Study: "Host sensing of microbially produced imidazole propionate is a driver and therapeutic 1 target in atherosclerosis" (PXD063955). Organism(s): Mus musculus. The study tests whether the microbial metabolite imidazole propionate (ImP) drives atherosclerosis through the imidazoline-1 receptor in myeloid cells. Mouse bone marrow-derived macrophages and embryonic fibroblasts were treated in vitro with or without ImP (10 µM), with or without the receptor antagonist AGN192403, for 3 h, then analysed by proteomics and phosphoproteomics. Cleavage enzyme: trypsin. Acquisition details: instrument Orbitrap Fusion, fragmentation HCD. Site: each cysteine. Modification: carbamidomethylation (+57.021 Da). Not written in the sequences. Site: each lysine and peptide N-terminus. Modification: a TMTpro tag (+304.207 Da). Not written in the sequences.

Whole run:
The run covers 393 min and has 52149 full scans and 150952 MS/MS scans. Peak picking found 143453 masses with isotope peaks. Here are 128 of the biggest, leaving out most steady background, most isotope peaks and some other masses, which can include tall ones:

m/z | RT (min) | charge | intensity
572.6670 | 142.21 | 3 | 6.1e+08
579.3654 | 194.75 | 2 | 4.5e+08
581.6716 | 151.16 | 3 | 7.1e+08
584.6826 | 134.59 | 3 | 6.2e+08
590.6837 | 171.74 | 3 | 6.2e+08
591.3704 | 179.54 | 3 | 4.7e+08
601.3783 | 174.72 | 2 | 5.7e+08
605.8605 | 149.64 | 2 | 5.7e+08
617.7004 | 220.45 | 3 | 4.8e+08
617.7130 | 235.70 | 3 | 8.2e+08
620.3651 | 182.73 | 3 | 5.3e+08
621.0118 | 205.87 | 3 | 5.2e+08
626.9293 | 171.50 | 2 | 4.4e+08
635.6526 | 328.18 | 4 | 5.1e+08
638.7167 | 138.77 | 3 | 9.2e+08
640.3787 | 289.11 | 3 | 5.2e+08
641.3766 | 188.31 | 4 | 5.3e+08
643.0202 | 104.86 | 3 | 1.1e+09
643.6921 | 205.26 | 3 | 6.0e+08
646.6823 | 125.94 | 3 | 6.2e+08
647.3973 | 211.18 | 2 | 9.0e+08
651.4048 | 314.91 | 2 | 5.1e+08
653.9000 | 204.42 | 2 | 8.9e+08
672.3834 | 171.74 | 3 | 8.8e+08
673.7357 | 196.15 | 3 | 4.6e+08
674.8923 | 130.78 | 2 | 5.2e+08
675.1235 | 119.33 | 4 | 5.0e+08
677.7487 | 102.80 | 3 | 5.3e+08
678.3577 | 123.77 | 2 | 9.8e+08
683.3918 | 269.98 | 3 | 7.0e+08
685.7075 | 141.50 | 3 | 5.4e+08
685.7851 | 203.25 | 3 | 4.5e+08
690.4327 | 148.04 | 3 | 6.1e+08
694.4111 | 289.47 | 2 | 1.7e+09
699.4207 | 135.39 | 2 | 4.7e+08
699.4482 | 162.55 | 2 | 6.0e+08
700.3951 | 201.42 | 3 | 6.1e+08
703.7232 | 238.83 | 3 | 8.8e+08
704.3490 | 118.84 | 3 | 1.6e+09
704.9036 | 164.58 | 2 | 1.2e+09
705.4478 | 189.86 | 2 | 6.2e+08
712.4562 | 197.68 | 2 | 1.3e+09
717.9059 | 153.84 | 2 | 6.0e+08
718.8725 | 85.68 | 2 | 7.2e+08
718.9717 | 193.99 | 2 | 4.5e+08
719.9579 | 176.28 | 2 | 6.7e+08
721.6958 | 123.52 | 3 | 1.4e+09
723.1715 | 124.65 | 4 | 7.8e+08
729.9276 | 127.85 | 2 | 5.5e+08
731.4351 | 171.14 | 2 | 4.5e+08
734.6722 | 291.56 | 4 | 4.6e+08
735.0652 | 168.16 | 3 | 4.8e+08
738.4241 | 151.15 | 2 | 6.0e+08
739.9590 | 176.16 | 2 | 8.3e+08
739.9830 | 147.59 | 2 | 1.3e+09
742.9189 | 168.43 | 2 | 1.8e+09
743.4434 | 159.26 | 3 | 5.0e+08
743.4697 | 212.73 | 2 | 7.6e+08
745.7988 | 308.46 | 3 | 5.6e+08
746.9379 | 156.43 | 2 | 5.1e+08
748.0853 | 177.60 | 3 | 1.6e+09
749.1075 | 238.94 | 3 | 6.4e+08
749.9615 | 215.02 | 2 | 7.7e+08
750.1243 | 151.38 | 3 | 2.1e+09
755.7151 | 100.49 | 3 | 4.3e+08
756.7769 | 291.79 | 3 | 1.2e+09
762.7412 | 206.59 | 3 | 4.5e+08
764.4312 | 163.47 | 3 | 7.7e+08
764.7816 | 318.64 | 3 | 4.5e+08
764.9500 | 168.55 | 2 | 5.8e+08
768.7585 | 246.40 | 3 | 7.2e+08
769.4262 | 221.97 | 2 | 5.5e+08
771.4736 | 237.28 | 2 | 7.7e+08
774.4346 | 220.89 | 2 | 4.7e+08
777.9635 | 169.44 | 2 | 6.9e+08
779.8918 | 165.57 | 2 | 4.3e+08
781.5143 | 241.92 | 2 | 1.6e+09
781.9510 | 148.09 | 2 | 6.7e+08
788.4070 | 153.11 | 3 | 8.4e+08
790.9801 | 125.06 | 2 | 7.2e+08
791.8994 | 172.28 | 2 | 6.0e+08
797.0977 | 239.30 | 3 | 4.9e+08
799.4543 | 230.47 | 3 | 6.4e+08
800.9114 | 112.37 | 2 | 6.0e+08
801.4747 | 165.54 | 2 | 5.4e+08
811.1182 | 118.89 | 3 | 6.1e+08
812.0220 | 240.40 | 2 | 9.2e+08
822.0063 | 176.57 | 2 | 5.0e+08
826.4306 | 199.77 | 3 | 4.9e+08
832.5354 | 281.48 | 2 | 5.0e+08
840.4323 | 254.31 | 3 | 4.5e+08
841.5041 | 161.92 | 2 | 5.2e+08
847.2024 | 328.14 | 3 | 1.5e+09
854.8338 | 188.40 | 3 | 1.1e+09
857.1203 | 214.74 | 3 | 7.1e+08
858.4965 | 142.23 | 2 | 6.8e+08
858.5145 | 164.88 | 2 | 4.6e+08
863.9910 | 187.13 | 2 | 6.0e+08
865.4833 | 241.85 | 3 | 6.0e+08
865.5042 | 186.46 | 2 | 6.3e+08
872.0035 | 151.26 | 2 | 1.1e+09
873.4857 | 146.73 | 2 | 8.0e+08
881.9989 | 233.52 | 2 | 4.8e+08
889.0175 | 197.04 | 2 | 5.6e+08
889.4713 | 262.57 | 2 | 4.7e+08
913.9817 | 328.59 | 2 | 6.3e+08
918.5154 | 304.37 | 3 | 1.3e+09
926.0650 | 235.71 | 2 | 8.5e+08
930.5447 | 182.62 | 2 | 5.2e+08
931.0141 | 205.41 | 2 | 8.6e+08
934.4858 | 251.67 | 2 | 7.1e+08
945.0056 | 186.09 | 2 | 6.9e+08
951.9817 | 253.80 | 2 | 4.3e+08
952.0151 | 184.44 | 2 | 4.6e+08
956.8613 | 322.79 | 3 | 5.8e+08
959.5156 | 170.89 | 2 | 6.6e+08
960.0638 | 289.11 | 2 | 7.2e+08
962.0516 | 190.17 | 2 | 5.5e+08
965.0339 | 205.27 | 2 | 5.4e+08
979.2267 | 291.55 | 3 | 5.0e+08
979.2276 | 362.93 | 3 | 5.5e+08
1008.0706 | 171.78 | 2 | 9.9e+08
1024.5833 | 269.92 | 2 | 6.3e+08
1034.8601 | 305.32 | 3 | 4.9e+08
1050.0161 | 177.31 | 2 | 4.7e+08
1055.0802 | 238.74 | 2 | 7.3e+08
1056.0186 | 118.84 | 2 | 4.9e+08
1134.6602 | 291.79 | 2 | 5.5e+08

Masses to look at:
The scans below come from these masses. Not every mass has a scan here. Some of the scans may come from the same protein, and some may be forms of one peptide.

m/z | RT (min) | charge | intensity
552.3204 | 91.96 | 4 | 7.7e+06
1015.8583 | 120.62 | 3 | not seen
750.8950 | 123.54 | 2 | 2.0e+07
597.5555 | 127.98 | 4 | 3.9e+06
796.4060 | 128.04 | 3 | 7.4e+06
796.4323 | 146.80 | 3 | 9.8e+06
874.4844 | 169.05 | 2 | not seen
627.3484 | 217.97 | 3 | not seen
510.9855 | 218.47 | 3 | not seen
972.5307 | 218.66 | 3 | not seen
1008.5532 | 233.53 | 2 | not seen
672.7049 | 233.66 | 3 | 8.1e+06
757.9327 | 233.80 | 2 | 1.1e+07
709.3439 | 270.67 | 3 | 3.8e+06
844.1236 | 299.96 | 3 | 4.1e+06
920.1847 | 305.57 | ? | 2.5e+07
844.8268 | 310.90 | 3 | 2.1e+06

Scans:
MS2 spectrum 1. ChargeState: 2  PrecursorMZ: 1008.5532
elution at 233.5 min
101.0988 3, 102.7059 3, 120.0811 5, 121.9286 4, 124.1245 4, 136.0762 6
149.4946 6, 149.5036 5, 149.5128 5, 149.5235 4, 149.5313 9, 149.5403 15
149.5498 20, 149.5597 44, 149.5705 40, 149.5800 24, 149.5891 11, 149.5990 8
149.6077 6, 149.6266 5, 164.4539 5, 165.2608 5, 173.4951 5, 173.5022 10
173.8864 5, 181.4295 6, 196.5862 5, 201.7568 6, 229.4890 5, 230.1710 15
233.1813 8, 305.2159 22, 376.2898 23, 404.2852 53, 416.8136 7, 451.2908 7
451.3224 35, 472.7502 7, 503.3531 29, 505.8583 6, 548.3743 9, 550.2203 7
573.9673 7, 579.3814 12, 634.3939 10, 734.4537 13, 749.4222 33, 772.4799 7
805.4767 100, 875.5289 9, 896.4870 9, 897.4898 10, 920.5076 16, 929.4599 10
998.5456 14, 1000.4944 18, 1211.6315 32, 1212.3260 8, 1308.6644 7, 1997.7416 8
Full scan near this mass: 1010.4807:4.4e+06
Labelled peaks: imm(F) = 120.08; intact tag = 305.22; a_1 = 376.29; b_1 = 404.29; y_1 = 451.32; b_2 = 503.35; y_2 = 579.38; b_3 = 634.39; b_4 = 749.42; y_4 = 805.48; b_5 = 896.49; y_5 = 920.51; b_8 = 1211.63
Leading candidate: VVMDFTVDPEQK - 99%
Source protein: Small ribosomal subunit protein mS39 (Ptcd3, Q14C51)

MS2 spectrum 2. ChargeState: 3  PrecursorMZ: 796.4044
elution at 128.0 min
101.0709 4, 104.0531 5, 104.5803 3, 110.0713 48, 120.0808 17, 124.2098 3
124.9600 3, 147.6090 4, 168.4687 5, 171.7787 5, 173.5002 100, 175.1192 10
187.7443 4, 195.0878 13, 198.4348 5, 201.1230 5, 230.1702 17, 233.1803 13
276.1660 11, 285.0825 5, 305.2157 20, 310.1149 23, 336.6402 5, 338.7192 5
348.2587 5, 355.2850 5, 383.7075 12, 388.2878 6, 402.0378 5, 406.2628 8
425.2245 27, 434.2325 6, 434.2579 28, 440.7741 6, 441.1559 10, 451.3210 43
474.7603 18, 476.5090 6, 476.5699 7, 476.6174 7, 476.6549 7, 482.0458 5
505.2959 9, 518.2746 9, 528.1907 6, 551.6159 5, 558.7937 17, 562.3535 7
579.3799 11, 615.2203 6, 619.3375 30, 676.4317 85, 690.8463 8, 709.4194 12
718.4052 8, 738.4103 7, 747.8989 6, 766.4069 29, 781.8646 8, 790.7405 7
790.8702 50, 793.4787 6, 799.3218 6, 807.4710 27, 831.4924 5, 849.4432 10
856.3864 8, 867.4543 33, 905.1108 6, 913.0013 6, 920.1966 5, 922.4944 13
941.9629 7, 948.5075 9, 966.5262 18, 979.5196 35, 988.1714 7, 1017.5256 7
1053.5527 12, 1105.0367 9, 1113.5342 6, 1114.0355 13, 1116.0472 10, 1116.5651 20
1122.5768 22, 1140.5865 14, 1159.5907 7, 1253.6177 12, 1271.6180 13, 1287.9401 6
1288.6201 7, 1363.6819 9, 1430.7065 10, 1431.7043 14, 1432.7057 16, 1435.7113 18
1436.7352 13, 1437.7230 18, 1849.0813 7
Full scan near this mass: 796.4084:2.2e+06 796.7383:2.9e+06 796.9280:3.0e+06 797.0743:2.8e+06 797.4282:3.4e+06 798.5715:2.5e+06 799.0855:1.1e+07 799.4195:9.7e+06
Labelled peaks: imm(Q) = 101.07; imm(M) = 104.05; imm(H) = 110.07; imm(F) = 120.08; internal HG = 195.09; internal TV = 201.12; intact tag = 305.22; internal HGD = 310.11; y_3^2+ = 338.72; a_1 = 406.26; b_1 = 434.26; internal MHGD = 441.16; y_1 = 451.32; b_2 = 505.30; y_7^2+ = 558.79; y_2-NH3 = 562.35; y_2 = 579.38; b_3 = 619.34; y_3 = 676.43; a_4 = 738.41; b_4 = 766.41; b_12-H2O^2+ = 781.86; b_12^2+ = 790.87; y_4 = 807.47; b_5-H2O = 849.44; b_13^2+ = 856.39; b_5 = 867.45; y_5 = 922.49; y_14^2+ = 941.96; b_6-H2O = 948.51; b_6 = 966.53; y_6 = 979.52; b_7 = 1053.55; b_8-H2O = 1122.58; b_8 = 1140.59; b_9-H2O = 1253.62; b_9 = 1271.62
Leading candidate: EANFTVSSMHGDMPQK - 99%
Source protein: Eukaryotic initiation factor 4A-III (Eif4a3, Q91VC3)

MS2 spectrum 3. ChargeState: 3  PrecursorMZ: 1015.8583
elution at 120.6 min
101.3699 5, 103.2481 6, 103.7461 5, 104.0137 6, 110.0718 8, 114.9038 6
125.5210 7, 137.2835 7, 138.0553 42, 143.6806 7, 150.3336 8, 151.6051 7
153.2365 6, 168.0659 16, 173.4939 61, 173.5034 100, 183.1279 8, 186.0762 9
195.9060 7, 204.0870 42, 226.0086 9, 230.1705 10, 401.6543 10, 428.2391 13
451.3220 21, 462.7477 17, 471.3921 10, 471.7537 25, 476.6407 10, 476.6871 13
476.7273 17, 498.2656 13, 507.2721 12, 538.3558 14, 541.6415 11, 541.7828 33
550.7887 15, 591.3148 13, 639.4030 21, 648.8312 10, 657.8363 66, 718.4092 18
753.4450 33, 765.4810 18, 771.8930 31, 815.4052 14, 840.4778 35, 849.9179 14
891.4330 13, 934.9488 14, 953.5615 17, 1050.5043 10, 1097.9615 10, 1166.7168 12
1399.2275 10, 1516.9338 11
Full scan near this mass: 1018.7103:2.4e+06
Labelled peaks: imm(H) = 110.07; b_5^2+ = 428.24; y_1 = 451.32; b_6-H2O^2+ = 462.75; b_6^2+ = 471.75; b_7-H2O^2+ = 498.27; b_7^2+ = 507.27; y_2 = 538.36; b_8-H2O^2+ = 541.78; b_8^2+ = 550.79; b_9-H2O^2+ = 591.31; y_3 = 639.40; b_10-H2O^2+ = 648.83; b_10^2+ = 657.84; b_4 = 718.41; y_4 = 753.45; b_12^2+ = 771.89; b_13^2+ = 815.41; y_5 = 840.48; b_14-H2O^2+ = 849.92; y_6 = 953.56
Leading candidate: GLQDHSASVDLDSSTSSTLSNTSK - 99%
Source protein: TBC1 domain family member 1 (Tbc1d1, Q60949)

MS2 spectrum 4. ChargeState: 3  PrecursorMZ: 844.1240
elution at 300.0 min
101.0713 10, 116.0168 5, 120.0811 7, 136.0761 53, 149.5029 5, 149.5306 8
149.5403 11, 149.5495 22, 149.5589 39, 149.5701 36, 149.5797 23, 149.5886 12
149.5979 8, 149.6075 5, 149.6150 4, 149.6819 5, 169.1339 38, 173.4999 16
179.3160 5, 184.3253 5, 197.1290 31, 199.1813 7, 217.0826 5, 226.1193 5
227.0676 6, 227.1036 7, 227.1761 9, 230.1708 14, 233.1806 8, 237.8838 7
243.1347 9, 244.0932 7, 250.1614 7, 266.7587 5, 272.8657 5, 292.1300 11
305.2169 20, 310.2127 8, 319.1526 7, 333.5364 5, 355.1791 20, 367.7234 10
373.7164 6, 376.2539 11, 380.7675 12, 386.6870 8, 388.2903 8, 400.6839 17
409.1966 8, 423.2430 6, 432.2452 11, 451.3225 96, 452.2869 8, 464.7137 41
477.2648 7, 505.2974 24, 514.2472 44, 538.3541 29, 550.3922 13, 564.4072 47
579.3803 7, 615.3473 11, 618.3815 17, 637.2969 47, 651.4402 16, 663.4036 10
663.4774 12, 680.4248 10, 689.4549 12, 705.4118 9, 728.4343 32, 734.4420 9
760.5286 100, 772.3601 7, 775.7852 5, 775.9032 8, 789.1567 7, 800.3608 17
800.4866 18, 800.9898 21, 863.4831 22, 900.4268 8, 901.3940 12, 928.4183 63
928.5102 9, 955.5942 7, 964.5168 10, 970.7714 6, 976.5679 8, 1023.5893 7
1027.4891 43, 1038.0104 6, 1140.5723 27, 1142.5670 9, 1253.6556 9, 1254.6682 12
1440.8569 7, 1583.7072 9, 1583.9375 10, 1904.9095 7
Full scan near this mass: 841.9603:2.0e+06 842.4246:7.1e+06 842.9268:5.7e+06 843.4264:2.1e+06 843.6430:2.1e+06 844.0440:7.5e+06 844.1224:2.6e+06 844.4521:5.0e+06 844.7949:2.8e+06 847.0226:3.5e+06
Labelled peaks: imm(Q) = 101.07; imm(Y) = 136.08; intact tag = 305.22; internal IPV = 310.21; y_4^2+ = 380.77; y_1 = 451.32; b_2 = 477.26; y_2 = 564.41; b_3 = 637.30; y_3 = 663.48; y_4 = 760.53; a_4 = 772.36; b_4 = 800.36; a_5 = 900.43; b_5 = 928.42; b_6 = 1027.49; b_7 = 1140.57; b_8 = 1253.66; b_8 isotope = 1254.67
Leading candidate: GDCYQVLIEDCIPVLK - 99%
Source protein: Spermine synthase (Sms, P97355)

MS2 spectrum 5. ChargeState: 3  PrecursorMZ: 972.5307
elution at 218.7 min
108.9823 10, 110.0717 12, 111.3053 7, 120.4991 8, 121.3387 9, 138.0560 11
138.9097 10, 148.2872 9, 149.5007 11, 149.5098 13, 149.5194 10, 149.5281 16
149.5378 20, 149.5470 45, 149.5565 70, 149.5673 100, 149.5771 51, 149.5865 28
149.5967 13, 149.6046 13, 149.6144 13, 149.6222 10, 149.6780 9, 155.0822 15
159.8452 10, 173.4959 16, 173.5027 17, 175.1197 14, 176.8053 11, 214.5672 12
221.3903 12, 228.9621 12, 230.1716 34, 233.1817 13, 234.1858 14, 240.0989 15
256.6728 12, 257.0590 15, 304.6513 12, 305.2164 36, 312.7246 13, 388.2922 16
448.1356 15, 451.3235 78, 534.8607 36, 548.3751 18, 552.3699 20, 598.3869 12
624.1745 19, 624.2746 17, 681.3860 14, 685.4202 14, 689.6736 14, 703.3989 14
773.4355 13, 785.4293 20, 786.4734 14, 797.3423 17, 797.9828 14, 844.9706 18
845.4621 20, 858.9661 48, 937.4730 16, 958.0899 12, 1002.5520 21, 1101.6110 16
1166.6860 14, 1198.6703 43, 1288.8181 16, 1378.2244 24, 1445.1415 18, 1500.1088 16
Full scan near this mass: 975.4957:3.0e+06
Labelled peaks: intact tag = 305.22; y_1 = 451.32; y_2 = 598.39; y_3 = 685.42; b_9^2+ = 785.43; y_4 = 786.47; b_10^2+ = 858.97; b_6 = 937.47; y_6 = 1002.55; y_7 = 1101.61; y_8 = 1198.67
Leading candidate: ELSMGDKEAFPVSETSFK at M+1 - 99%
Source protein: TBC1 domain family member 1 (Tbc1d1, Q60949)

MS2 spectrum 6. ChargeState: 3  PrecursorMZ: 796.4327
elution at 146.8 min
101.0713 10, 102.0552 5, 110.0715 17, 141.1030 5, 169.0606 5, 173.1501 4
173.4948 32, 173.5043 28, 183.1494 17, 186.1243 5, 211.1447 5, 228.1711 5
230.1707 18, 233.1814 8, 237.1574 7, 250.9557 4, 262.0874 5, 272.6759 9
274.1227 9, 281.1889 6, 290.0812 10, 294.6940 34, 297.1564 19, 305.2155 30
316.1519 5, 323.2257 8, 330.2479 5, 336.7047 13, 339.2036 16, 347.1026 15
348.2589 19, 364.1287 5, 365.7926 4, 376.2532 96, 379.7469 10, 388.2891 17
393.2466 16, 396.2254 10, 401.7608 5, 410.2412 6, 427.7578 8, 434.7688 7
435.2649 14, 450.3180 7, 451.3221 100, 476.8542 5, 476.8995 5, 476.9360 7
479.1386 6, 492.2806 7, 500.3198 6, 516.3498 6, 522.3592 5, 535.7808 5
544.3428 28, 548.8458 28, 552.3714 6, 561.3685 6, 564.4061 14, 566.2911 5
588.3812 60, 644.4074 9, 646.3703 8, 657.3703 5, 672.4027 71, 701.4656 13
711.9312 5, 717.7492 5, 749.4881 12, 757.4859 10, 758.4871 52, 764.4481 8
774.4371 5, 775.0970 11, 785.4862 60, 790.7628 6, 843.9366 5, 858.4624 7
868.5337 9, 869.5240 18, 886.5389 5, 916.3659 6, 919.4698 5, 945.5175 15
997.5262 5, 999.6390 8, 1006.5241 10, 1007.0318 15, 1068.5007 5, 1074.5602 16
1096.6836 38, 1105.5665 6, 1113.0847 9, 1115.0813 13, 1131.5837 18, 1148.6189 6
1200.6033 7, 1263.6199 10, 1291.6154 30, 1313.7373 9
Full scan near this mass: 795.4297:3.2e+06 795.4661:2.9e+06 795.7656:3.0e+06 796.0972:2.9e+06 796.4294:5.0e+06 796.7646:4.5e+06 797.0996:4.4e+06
Labelled peaks: imm(Q) = 101.07; imm(E) = 102.06; imm(H) = 110.07; internal PL-CO = 183.15; internal PL = 211.14; internal CE-CO = 262.09; internal LC = 274.12; internal CE = 290.08; y_2^2+ = 294.69; internal PAQ = 297.16; intact tag = 305.22; internal PLQ = 339.20; internal CEG = 347.10; a_1 = 348.26; b_1 = 376.25; y_4^2+ = 379.75; internal PLQG = 396.23; internal PAQL = 410.24; y_5-NH3^2+ = 435.26; y_1 = 451.32; y_6^2+ = 500.32; a_3 = 516.35; b_3 = 544.34; y_7^2+ = 548.85; y_2 = 588.38; a_4 = 644.41; internal PLQGLH = 646.37; y_9^2+ = 657.37; b_4 = 672.40; y_3 = 701.47; y_4 = 758.49; b_5 = 785.49; precursor-NH3^3+ = 790.76; y_5-NH3 = 869.52; y_5 = 886.54; b_6 = 945.52; y_15-H2O^2+ = 997.53; y_6 = 999.64; y_15^2+ = 1006.52; y_15^2+ isotope = 1007.03; b_7 = 1074.56; y_7 = 1096.68; b_8 = 1131.58; a_9 = 1263.62; b_9 = 1291.62; y_9 = 1313.74
Leading candidate: APAQLCEGCPLQGLHK - 99%
Source protein: TBC1 domain family member 1 (Tbc1d1, Q60949)

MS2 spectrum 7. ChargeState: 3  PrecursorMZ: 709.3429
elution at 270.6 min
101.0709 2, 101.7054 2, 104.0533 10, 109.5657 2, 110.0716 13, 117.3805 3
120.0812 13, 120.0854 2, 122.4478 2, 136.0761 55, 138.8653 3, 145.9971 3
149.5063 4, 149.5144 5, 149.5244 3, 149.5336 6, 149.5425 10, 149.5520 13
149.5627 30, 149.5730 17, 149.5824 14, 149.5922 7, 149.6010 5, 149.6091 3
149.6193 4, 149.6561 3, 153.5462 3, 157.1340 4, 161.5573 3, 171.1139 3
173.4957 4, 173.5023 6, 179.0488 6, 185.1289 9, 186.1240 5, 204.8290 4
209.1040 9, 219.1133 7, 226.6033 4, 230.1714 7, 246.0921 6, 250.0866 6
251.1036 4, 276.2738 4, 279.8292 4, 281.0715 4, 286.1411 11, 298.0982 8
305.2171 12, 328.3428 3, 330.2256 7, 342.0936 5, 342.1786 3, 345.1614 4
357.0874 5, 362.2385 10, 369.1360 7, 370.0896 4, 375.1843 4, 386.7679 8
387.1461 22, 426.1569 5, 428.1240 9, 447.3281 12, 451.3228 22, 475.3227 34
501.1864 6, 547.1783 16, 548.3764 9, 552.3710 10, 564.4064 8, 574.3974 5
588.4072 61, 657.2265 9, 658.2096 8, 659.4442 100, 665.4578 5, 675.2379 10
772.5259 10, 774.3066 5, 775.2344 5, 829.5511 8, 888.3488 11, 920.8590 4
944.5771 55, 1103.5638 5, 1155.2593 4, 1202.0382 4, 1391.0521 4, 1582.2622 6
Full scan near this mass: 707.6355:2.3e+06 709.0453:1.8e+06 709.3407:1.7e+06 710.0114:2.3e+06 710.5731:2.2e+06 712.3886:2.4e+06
Labelled peaks: imm(Q) = 101.07; imm(M) = 104.05; imm(H) = 110.07; imm(Y) = 136.08; internal LA-CO = 157.13; internal LG = 171.11; y_1 = 179.05; internal LA = 185.13; internal HA = 209.10; internal MN = 246.09; y_2 = 250.09; internal LGD = 286.14; internal CH = 298.10; intact tag = 305.22; internal NVQ = 342.18; internal MNV = 345.16; b_1 = 362.24; y_3-H2O = 369.14; y_3 = 387.15; internal QCH = 426.16; a_2 = 447.33; b_2 = 475.32; y_4 = 547.18; b_3 = 588.41; y_5-NH3 = 658.21; b_4 = 659.44; y_5 = 675.24; b_5 = 772.53; y_6 = 774.31; b_6 = 829.55; y_7 = 888.35; b_7 = 944.58
Leading candidate: GLLALGDYMNVQCHAC - 99%
Source protein: Eukaryotic initiation factor 4A-III (Eif4a3, Q91VC3)

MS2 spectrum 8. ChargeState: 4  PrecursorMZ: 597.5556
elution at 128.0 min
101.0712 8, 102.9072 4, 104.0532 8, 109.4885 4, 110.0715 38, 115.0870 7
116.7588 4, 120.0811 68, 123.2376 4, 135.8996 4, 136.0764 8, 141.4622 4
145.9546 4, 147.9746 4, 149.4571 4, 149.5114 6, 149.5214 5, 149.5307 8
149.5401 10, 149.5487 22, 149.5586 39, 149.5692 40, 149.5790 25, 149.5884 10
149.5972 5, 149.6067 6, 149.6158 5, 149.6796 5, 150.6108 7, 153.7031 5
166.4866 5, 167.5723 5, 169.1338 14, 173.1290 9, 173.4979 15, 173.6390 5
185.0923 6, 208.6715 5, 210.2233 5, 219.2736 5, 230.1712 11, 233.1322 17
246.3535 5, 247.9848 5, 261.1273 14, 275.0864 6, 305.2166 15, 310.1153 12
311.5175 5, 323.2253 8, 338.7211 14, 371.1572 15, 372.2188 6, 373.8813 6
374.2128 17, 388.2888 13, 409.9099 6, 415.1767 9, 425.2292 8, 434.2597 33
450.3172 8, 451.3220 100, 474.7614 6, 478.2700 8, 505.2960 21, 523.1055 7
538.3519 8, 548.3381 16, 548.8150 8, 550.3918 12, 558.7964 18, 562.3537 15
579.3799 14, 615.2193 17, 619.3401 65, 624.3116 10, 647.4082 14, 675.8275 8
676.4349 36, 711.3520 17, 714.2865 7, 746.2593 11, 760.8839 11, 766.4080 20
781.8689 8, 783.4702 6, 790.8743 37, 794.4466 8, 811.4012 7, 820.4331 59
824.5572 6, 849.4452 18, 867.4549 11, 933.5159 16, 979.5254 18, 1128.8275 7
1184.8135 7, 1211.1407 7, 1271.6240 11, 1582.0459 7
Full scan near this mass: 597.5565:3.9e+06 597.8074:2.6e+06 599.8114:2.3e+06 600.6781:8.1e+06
The same neutral mass as scan 2, at another charge and at about the same time. The peaks in common include scan 2's b_9, b_12^2+, y_1, y_2, y_3, y_3^2+, y_6 and y_7^2+.
Labelled peaks: imm(Q) = 101.07; imm(M) = 104.05; imm(H) = 110.07; imm(F) = 120.08; intact tag = 305.22; internal HGD = 310.12; y_3^2+ = 338.72; b_1 = 434.26; y_1 = 451.32; b_2 = 505.30; y_7^2+ = 558.80; y_2-NH3 = 562.35; y_2 = 579.38; b_3 = 619.34; y_8^2+ = 624.31; y_3 = 676.43; y_10^2+ = 711.35; y_11^2+ = 760.88; b_4 = 766.41; b_12-H2O^2+ = 781.87; b_12^2+ = 790.87; y_12^2+ = 811.40; b_5-H2O = 849.45; b_5 = 867.45; y_6 = 979.53; b_9 = 1271.62
Leading candidate: EANFTVSSMHGDMPQK - 99%
Source protein: Eukaryotic initiation factor 4A-III (Eif4a3, Q91VC3)

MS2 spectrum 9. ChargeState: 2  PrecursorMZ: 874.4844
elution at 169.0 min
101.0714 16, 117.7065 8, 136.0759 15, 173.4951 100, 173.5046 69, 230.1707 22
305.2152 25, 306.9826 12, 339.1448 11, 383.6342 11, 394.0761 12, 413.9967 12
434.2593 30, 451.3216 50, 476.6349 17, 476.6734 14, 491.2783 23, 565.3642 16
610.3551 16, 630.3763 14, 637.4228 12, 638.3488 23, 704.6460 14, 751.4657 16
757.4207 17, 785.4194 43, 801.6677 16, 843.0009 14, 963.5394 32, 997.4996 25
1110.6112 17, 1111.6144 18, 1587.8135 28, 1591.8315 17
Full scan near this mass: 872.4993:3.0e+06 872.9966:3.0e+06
Labelled peaks: intact tag = 305.22; b_1 = 434.26; y_1 = 451.32; b_2 = 491.28; y_2 = 565.36; a_3 = 610.36; b_3 = 638.35; y_4 = 751.47; a_4 = 757.42; b_4 = 785.42; y_6 = 963.54; b_6 = 997.50; y_7 = 1110.61; y_7 isotope = 1111.61
Leading candidate: Q[Deamidated]GFFPDSVNK - 99%
Source protein: Apolipoprotein B-100 (Apob, E9Q414)

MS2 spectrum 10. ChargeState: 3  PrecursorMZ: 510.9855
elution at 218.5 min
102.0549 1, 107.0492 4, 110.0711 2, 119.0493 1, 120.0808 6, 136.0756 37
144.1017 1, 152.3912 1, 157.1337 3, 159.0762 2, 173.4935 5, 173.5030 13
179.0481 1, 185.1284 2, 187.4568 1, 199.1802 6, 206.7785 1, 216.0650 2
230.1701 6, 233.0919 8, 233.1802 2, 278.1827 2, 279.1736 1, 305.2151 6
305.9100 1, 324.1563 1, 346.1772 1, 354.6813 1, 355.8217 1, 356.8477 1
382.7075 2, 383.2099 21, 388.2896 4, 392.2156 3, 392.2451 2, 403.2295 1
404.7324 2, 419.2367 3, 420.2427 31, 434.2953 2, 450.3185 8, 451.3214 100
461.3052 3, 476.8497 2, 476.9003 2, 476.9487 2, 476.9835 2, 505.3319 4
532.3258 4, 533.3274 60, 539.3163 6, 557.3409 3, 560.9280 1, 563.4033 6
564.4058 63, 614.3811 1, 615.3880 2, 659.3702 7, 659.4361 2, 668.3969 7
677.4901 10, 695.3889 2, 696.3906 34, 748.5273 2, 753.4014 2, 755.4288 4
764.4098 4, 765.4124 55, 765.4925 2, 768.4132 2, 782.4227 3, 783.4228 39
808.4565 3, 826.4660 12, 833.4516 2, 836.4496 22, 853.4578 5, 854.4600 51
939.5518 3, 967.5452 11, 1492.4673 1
Labelled peaks: -
Leading candidate: none found

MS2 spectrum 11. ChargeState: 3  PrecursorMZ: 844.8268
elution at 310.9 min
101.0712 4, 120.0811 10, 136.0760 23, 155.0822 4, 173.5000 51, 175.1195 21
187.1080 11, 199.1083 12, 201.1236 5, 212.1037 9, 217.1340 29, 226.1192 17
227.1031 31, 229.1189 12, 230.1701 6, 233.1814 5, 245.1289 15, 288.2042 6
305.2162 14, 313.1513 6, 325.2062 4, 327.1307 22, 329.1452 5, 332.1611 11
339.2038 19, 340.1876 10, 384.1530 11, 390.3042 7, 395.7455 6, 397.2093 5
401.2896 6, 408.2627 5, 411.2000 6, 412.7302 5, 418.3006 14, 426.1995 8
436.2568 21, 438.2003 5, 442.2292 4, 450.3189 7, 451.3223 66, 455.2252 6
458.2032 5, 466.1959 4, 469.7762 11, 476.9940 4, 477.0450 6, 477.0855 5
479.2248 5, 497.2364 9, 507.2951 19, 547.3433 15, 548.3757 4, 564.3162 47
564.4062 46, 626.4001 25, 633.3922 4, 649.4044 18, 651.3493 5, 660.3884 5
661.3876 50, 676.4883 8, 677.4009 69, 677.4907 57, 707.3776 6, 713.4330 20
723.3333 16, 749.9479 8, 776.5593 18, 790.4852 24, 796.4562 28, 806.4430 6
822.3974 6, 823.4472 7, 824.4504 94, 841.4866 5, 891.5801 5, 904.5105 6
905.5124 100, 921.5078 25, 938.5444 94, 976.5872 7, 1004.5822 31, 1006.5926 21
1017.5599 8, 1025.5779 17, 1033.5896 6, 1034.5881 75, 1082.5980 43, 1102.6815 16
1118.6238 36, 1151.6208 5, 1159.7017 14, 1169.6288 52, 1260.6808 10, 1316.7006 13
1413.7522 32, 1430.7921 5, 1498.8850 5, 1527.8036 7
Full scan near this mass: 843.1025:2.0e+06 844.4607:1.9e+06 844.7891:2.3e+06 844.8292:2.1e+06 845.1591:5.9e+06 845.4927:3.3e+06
Labelled peaks: imm(Y) = 136.08; intact tag = 305.22; internal PND = 327.13; internal NDV = 329.15; internal IPE = 340.19; internal GPND = 384.15; a_1 = 390.30; internal PELG = 397.21; b_1 = 418.30; internal PNDV = 426.20; internal NDVL = 442.23; y_1 = 451.32; b_2 = 547.34; y_2 = 564.41; a_3 = 633.39; b_3 = 661.39; y_3 = 677.49; y_11^2+ = 749.95; y_4 = 776.56; a_4 = 796.46; b_4-H2O = 806.44; b_4 = 824.45; y_5 = 891.58; b_5 = 921.51; a_6 = 1006.59; b_6-NH3 = 1017.56; b_6 = 1034.59; y_7 = 1102.68; y_8 = 1159.70; b_8 = 1260.68; b_10-NH3 = 1413.75; b_10 = 1430.79; y_11 = 1498.89
Leading candidate: LENYPIPELGPNDVLLK - 99%
Source protein: Sorbitol dehydrogenase (Sord, Q64442)
Probable co-eluting peptide: MAGILDVNPFSGSPQSPQLIR (3+, m/z 844.46): y_1 = 175.12; y_2 = 288.20; y_3 = 401.29; b_2 = 507.30; b_3 = 564.32; y_5 = 626.40; b_4 = 677.40; y_6 = 713.43; b_5 = 790.49; y_7 = 841.49; b_6 = 905.51; y_8 = 938.54; b_7 = 1004.58; y_9 = 1025.58; y_10 = 1082.60; b_8 = 1118.62; y_11 = 1169.63; y_12 = 1316.70; y_14 = 1527.80

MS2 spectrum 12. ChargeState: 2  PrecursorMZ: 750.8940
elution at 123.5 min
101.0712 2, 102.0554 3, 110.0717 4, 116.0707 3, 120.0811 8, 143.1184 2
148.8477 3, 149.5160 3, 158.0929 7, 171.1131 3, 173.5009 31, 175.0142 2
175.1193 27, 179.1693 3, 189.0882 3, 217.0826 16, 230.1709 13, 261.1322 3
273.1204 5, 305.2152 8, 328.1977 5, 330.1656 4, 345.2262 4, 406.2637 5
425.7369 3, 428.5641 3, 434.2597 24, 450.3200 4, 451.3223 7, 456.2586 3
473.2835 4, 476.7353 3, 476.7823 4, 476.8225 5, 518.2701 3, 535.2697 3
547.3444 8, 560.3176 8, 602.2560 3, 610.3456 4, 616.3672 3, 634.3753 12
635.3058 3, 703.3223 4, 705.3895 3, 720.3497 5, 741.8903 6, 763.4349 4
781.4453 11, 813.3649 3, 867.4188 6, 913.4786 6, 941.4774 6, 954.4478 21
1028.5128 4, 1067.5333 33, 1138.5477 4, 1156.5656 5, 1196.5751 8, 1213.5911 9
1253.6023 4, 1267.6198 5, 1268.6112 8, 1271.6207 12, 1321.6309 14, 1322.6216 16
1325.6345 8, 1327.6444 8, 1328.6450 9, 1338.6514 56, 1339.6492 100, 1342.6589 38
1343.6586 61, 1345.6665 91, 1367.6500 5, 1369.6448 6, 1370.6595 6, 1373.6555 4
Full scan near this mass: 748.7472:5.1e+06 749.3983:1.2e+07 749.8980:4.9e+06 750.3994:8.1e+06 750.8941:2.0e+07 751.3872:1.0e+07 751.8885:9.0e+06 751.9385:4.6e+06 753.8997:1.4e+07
Labelled peaks: imm(Q) = 101.07; imm(E) = 102.06; imm(F) = 120.08; y_1-NH3 = 158.09; y_1 = 175.12; internal SQG = 273.12; intact tag = 305.22; y_3-NH3 = 328.20; y_3 = 345.23; a_1 = 406.26; b_1 = 434.26; y_4-NH3 = 456.26; y_4 = 473.28; b_2 = 547.34; y_5 = 560.32; b_3-H2O = 616.37; b_3 = 634.38; y_6-NH3 = 703.32; y_6 = 720.35; precursor-H2O^2+ = 741.89; b_4-H2O = 763.43; b_4 = 781.45; y_7 = 867.42; a_5 = 913.48; b_5 = 941.48; y_8 = 954.45; b_6 = 1028.51; y_9 = 1067.53; b_7-H2O = 1138.55; b_7 = 1156.57; b_8 = 1213.59
Leading candidate: EISFCSQGIR - 99%
Source protein: TBC1 domain family member 1 (Tbc1d1, Q60949)

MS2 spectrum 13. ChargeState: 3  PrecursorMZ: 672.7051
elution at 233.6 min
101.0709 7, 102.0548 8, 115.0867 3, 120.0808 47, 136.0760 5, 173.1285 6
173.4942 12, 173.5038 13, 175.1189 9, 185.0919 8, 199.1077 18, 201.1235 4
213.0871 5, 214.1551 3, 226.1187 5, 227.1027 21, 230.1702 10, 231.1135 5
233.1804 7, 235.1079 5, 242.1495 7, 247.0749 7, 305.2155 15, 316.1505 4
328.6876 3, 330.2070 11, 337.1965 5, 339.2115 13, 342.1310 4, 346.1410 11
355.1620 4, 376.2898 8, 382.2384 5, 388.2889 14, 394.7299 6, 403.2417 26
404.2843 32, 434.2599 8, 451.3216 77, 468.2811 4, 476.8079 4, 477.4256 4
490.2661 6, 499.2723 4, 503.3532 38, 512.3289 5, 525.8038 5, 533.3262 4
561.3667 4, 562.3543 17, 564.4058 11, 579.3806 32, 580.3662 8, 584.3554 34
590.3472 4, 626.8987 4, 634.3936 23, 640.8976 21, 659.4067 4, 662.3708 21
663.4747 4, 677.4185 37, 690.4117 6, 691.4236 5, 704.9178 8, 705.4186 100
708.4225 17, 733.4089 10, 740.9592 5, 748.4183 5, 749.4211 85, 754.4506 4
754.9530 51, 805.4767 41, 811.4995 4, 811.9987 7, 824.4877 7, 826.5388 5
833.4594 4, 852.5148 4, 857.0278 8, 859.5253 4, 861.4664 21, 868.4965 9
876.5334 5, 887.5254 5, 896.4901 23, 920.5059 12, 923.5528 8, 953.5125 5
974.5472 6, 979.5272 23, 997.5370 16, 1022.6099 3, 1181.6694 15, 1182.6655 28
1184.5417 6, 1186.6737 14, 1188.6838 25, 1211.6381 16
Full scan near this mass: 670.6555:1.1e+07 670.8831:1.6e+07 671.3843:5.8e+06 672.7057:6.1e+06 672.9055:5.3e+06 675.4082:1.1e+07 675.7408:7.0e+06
The same neutral mass as scan 1, at another charge and at about the same time. Recurring here: that scan's b_3, b_4, b_5, b_8, y_1, y_2, y_4 and y_5.
Labelled peaks: imm(Q) = 101.07; imm(E) = 102.05; imm(F) = 120.08; intact tag = 305.22; internal TVD = 316.15; internal DPE = 342.13; internal PEQ = 355.16; a_1 = 376.29; y_4-NH3^2+ = 394.73; y_4^2+ = 403.24; b_1 = 404.28; y_1 = 451.32; b_2 = 503.35; y_2-H2O = 561.37; y_2-NH3 = 562.35; y_2 = 579.38; b_3 = 634.39; y_3-H2O = 690.41; y_3 = 708.42; b_4 = 749.42; y_4 = 805.48; a_5 = 868.50; b_5 = 896.49; y_5 = 920.51; b_6-H2O = 979.53; b_6 = 997.54; b_8 = 1211.64
Leading candidate: VVMDFTVDPEQK - 99%
Source protein: Small ribosomal subunit protein mS39 (Ptcd3, Q14C51)

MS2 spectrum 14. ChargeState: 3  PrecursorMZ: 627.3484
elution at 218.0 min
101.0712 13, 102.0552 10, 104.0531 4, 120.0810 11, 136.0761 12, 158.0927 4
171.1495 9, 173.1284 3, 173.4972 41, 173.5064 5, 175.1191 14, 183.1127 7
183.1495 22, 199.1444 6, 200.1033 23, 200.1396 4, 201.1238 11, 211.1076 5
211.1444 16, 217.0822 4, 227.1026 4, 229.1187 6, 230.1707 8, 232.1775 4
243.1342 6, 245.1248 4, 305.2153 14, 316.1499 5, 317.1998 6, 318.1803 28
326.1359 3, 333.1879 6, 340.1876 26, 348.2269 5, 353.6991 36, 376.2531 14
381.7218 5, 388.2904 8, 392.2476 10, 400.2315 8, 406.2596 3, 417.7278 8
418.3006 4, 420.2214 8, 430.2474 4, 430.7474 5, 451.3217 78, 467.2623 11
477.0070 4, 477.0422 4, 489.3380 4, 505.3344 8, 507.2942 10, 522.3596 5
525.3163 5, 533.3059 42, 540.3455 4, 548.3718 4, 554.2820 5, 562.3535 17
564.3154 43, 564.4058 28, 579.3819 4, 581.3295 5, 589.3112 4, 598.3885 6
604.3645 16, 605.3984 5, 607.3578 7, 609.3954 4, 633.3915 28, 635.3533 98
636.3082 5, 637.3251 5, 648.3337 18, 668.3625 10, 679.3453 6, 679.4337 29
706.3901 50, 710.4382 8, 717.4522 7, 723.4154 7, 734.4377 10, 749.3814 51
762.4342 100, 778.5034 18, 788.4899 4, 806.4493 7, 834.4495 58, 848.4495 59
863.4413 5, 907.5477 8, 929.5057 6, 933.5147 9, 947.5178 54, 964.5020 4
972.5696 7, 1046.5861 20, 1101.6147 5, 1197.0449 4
Labelled peaks: imm(Q) = 101.07; imm(M) = 104.05; y_1-NH3 = 158.09; y_1 = 175.12; internal GAA = 200.10; y_2-NH3 = 245.12; intact tag = 305.22; internal VTD = 316.15; y_3 = 333.19; b_1 = 376.25; y_4 = 420.22; b_2 = 507.29; y_5 = 533.31; b_3 = 564.32; a_4 = 607.36; b_4 = 635.35; y_6 = 648.33; b_5 = 706.39; y_7 = 749.38; a_6 = 806.45; b_6 = 834.45; y_8 = 848.45; y_9-H2O = 929.51; b_7 = 933.51; y_9 = 947.52; y_10 = 1046.59
Leading candidate: AMGAAQVVVTDLSASR - 99%
Source protein: Sorbitol dehydrogenase (Sord, Q64442)
Probable co-eluting peptide: SLGAEPLEVDLK (3+, m/z 627.04): y_1 = 451.32; b_2 = 505.33; b_3 = 562.35; y_2 = 564.41; b_4 = 633.39; y_3 = 679.43; b_5 = 762.43; y_4 = 778.50; y_5 = 907.55; b_7 = 972.57; b_8 = 1101.61

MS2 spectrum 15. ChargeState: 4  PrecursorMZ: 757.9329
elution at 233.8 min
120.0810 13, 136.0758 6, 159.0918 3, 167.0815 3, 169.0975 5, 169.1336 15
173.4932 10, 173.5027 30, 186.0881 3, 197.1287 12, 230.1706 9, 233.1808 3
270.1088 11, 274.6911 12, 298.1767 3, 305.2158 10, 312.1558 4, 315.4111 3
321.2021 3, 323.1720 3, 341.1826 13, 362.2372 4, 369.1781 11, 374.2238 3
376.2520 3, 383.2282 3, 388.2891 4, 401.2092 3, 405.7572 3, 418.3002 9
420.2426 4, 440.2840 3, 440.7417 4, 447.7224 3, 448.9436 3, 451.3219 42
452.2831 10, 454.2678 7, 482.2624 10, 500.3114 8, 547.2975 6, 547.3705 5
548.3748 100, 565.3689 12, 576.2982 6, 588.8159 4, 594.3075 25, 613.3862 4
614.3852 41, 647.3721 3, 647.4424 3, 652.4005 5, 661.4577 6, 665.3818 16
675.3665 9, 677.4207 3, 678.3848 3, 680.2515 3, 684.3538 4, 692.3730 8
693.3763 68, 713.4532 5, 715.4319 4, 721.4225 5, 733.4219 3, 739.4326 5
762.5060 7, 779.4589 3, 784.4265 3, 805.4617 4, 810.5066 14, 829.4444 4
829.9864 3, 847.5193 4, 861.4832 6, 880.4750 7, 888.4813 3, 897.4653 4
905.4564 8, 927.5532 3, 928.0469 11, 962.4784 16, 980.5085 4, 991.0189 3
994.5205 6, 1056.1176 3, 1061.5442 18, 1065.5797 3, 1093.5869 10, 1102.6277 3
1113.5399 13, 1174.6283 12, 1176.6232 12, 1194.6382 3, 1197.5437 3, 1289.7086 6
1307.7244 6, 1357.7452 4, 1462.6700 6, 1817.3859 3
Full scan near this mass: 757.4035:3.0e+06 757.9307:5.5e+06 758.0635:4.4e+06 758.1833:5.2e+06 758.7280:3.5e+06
Labelled peaks: imm(F) = 120.08; y_2^2+ = 274.69; intact tag = 305.22; b_1 = 418.30; y_1 = 451.32; y_2 = 548.37; b_3 = 652.40; y_3 = 677.42; b_21^2+ = 1289.71
Leading candidate: LSFRSGLVLLQ[Deamidated]TTRGTGVCEPK - 40%; else LSFRSGLVLLQTTRGTGVCEPK at M+1 - 20%
The extra dalton could be deamidation or an isotope peak.
Source protein: Small ribosomal subunit protein mS39 (Ptcd3, Q14C51), if the peptide is right

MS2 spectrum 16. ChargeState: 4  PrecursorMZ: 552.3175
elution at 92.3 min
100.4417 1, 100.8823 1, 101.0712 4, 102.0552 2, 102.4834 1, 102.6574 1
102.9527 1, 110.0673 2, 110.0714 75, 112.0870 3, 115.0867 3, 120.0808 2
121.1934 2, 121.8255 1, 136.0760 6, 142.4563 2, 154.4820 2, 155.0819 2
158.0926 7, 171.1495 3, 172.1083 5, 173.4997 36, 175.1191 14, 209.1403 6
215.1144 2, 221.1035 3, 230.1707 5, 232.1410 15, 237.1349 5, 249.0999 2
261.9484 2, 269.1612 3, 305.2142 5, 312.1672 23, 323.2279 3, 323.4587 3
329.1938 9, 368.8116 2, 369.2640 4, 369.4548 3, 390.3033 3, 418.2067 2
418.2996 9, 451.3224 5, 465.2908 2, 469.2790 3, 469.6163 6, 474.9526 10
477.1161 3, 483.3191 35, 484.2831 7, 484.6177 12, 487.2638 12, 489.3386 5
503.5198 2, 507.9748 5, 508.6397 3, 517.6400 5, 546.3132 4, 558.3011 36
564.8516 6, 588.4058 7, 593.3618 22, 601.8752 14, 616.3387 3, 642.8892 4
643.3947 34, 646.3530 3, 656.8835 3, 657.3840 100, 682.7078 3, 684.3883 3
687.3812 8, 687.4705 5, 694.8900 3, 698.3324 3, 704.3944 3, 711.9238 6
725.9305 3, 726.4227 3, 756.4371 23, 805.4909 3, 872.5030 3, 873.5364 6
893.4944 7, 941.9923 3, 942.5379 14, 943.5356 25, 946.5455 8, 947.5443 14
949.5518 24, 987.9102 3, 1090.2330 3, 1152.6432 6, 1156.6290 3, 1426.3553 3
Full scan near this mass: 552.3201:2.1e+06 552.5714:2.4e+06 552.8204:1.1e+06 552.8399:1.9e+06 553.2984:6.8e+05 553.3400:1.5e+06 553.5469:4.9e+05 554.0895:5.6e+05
Labelled peaks: imm(Q) = 101.07; imm(H) = 110.07; imm(R-NH3) = 112.09; imm(Y) = 136.08; internal PG = 155.08; y_1-NH3 = 158.09; y_1 = 175.12; internal HV-CO = 209.14; y_2-NH3 = 215.11; y_2 = 232.14; internal HV = 237.13; intact tag = 305.21; y_3-NH3 = 312.17; y_3 = 329.19; b_1^2+ = 369.26; b_3^2+ = 483.32; b_7^3+ = 484.28; b_7^3+ isotope = 484.62; y_5 = 487.26; y_6 = 558.30; b_4^2+ = 564.85; b_5^2+ = 593.36; y_8 = 756.44; y_9 = 893.49
Leading candidate: KLDYGQHVVAGTPGR - 90%
Source protein: Eukaryotic initiation factor 4A-III (Eif4a3, Q91VC3)

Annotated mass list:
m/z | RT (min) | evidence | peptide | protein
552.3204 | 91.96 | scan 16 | KLDYGQHVVAGTPGR | Eif4a3
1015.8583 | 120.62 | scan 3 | GLQDHSASVDLDSSTSSTLSNTSK | Tbc1d1
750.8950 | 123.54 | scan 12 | EISFCSQGIR | Tbc1d1
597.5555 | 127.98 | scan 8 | EANFTVSSMHGDMPQK | Eif4a3
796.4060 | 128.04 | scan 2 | EANFTVSSMHGDMPQK | Eif4a3
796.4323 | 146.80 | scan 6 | APAQLCEGCPLQGLHK | Tbc1d1
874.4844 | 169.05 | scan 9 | Q[Deamidated]GFFPDSVNK | Apob
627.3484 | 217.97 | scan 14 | AMGAAQVVVTDLSASR | Sord
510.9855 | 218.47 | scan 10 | unlabelled | -
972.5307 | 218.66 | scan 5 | ELSMGDKEAFPVSETSFK at M+1 | Tbc1d1
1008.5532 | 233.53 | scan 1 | VVMDFTVDPEQK | Ptcd3
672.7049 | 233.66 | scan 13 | VVMDFTVDPEQK | Ptcd3
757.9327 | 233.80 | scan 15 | LSFRSGLVLLQ[Deamidated]TTRGTGVCEPK (only a guess) | Ptcd3, if the peptide is right
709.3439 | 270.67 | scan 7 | GLLALGDYMNVQCHAC | Eif4a3
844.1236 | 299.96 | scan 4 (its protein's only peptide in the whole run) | GDCYQVLIEDCIPVLK | Sms (rests on one peptide)
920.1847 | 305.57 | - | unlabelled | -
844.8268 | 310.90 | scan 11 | LENYPIPELGPNDVLLK | Sord

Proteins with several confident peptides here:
- Scans 2, 7, 8 and 16: 3 peptides of Eukaryotic initiation factor 4A-III (Eif4a3, Q91VC3). These scans cover residues 125-140, 152-166 and 299-314 of its 411 residues.
- Scans 3, 5, 6 and 12: 4 peptides of TBC1 domain family member 1 (Tbc1d1, Q60949). These scans cover residues 310-319, 376-391 and 514-555 of its 1255 residues.
- Scans 11 and 14: 2 peptides of Sorbitol dehydrogenase (Sord, Q64442). These scans cover residues 22-38 and 194-209 of its 357 residues.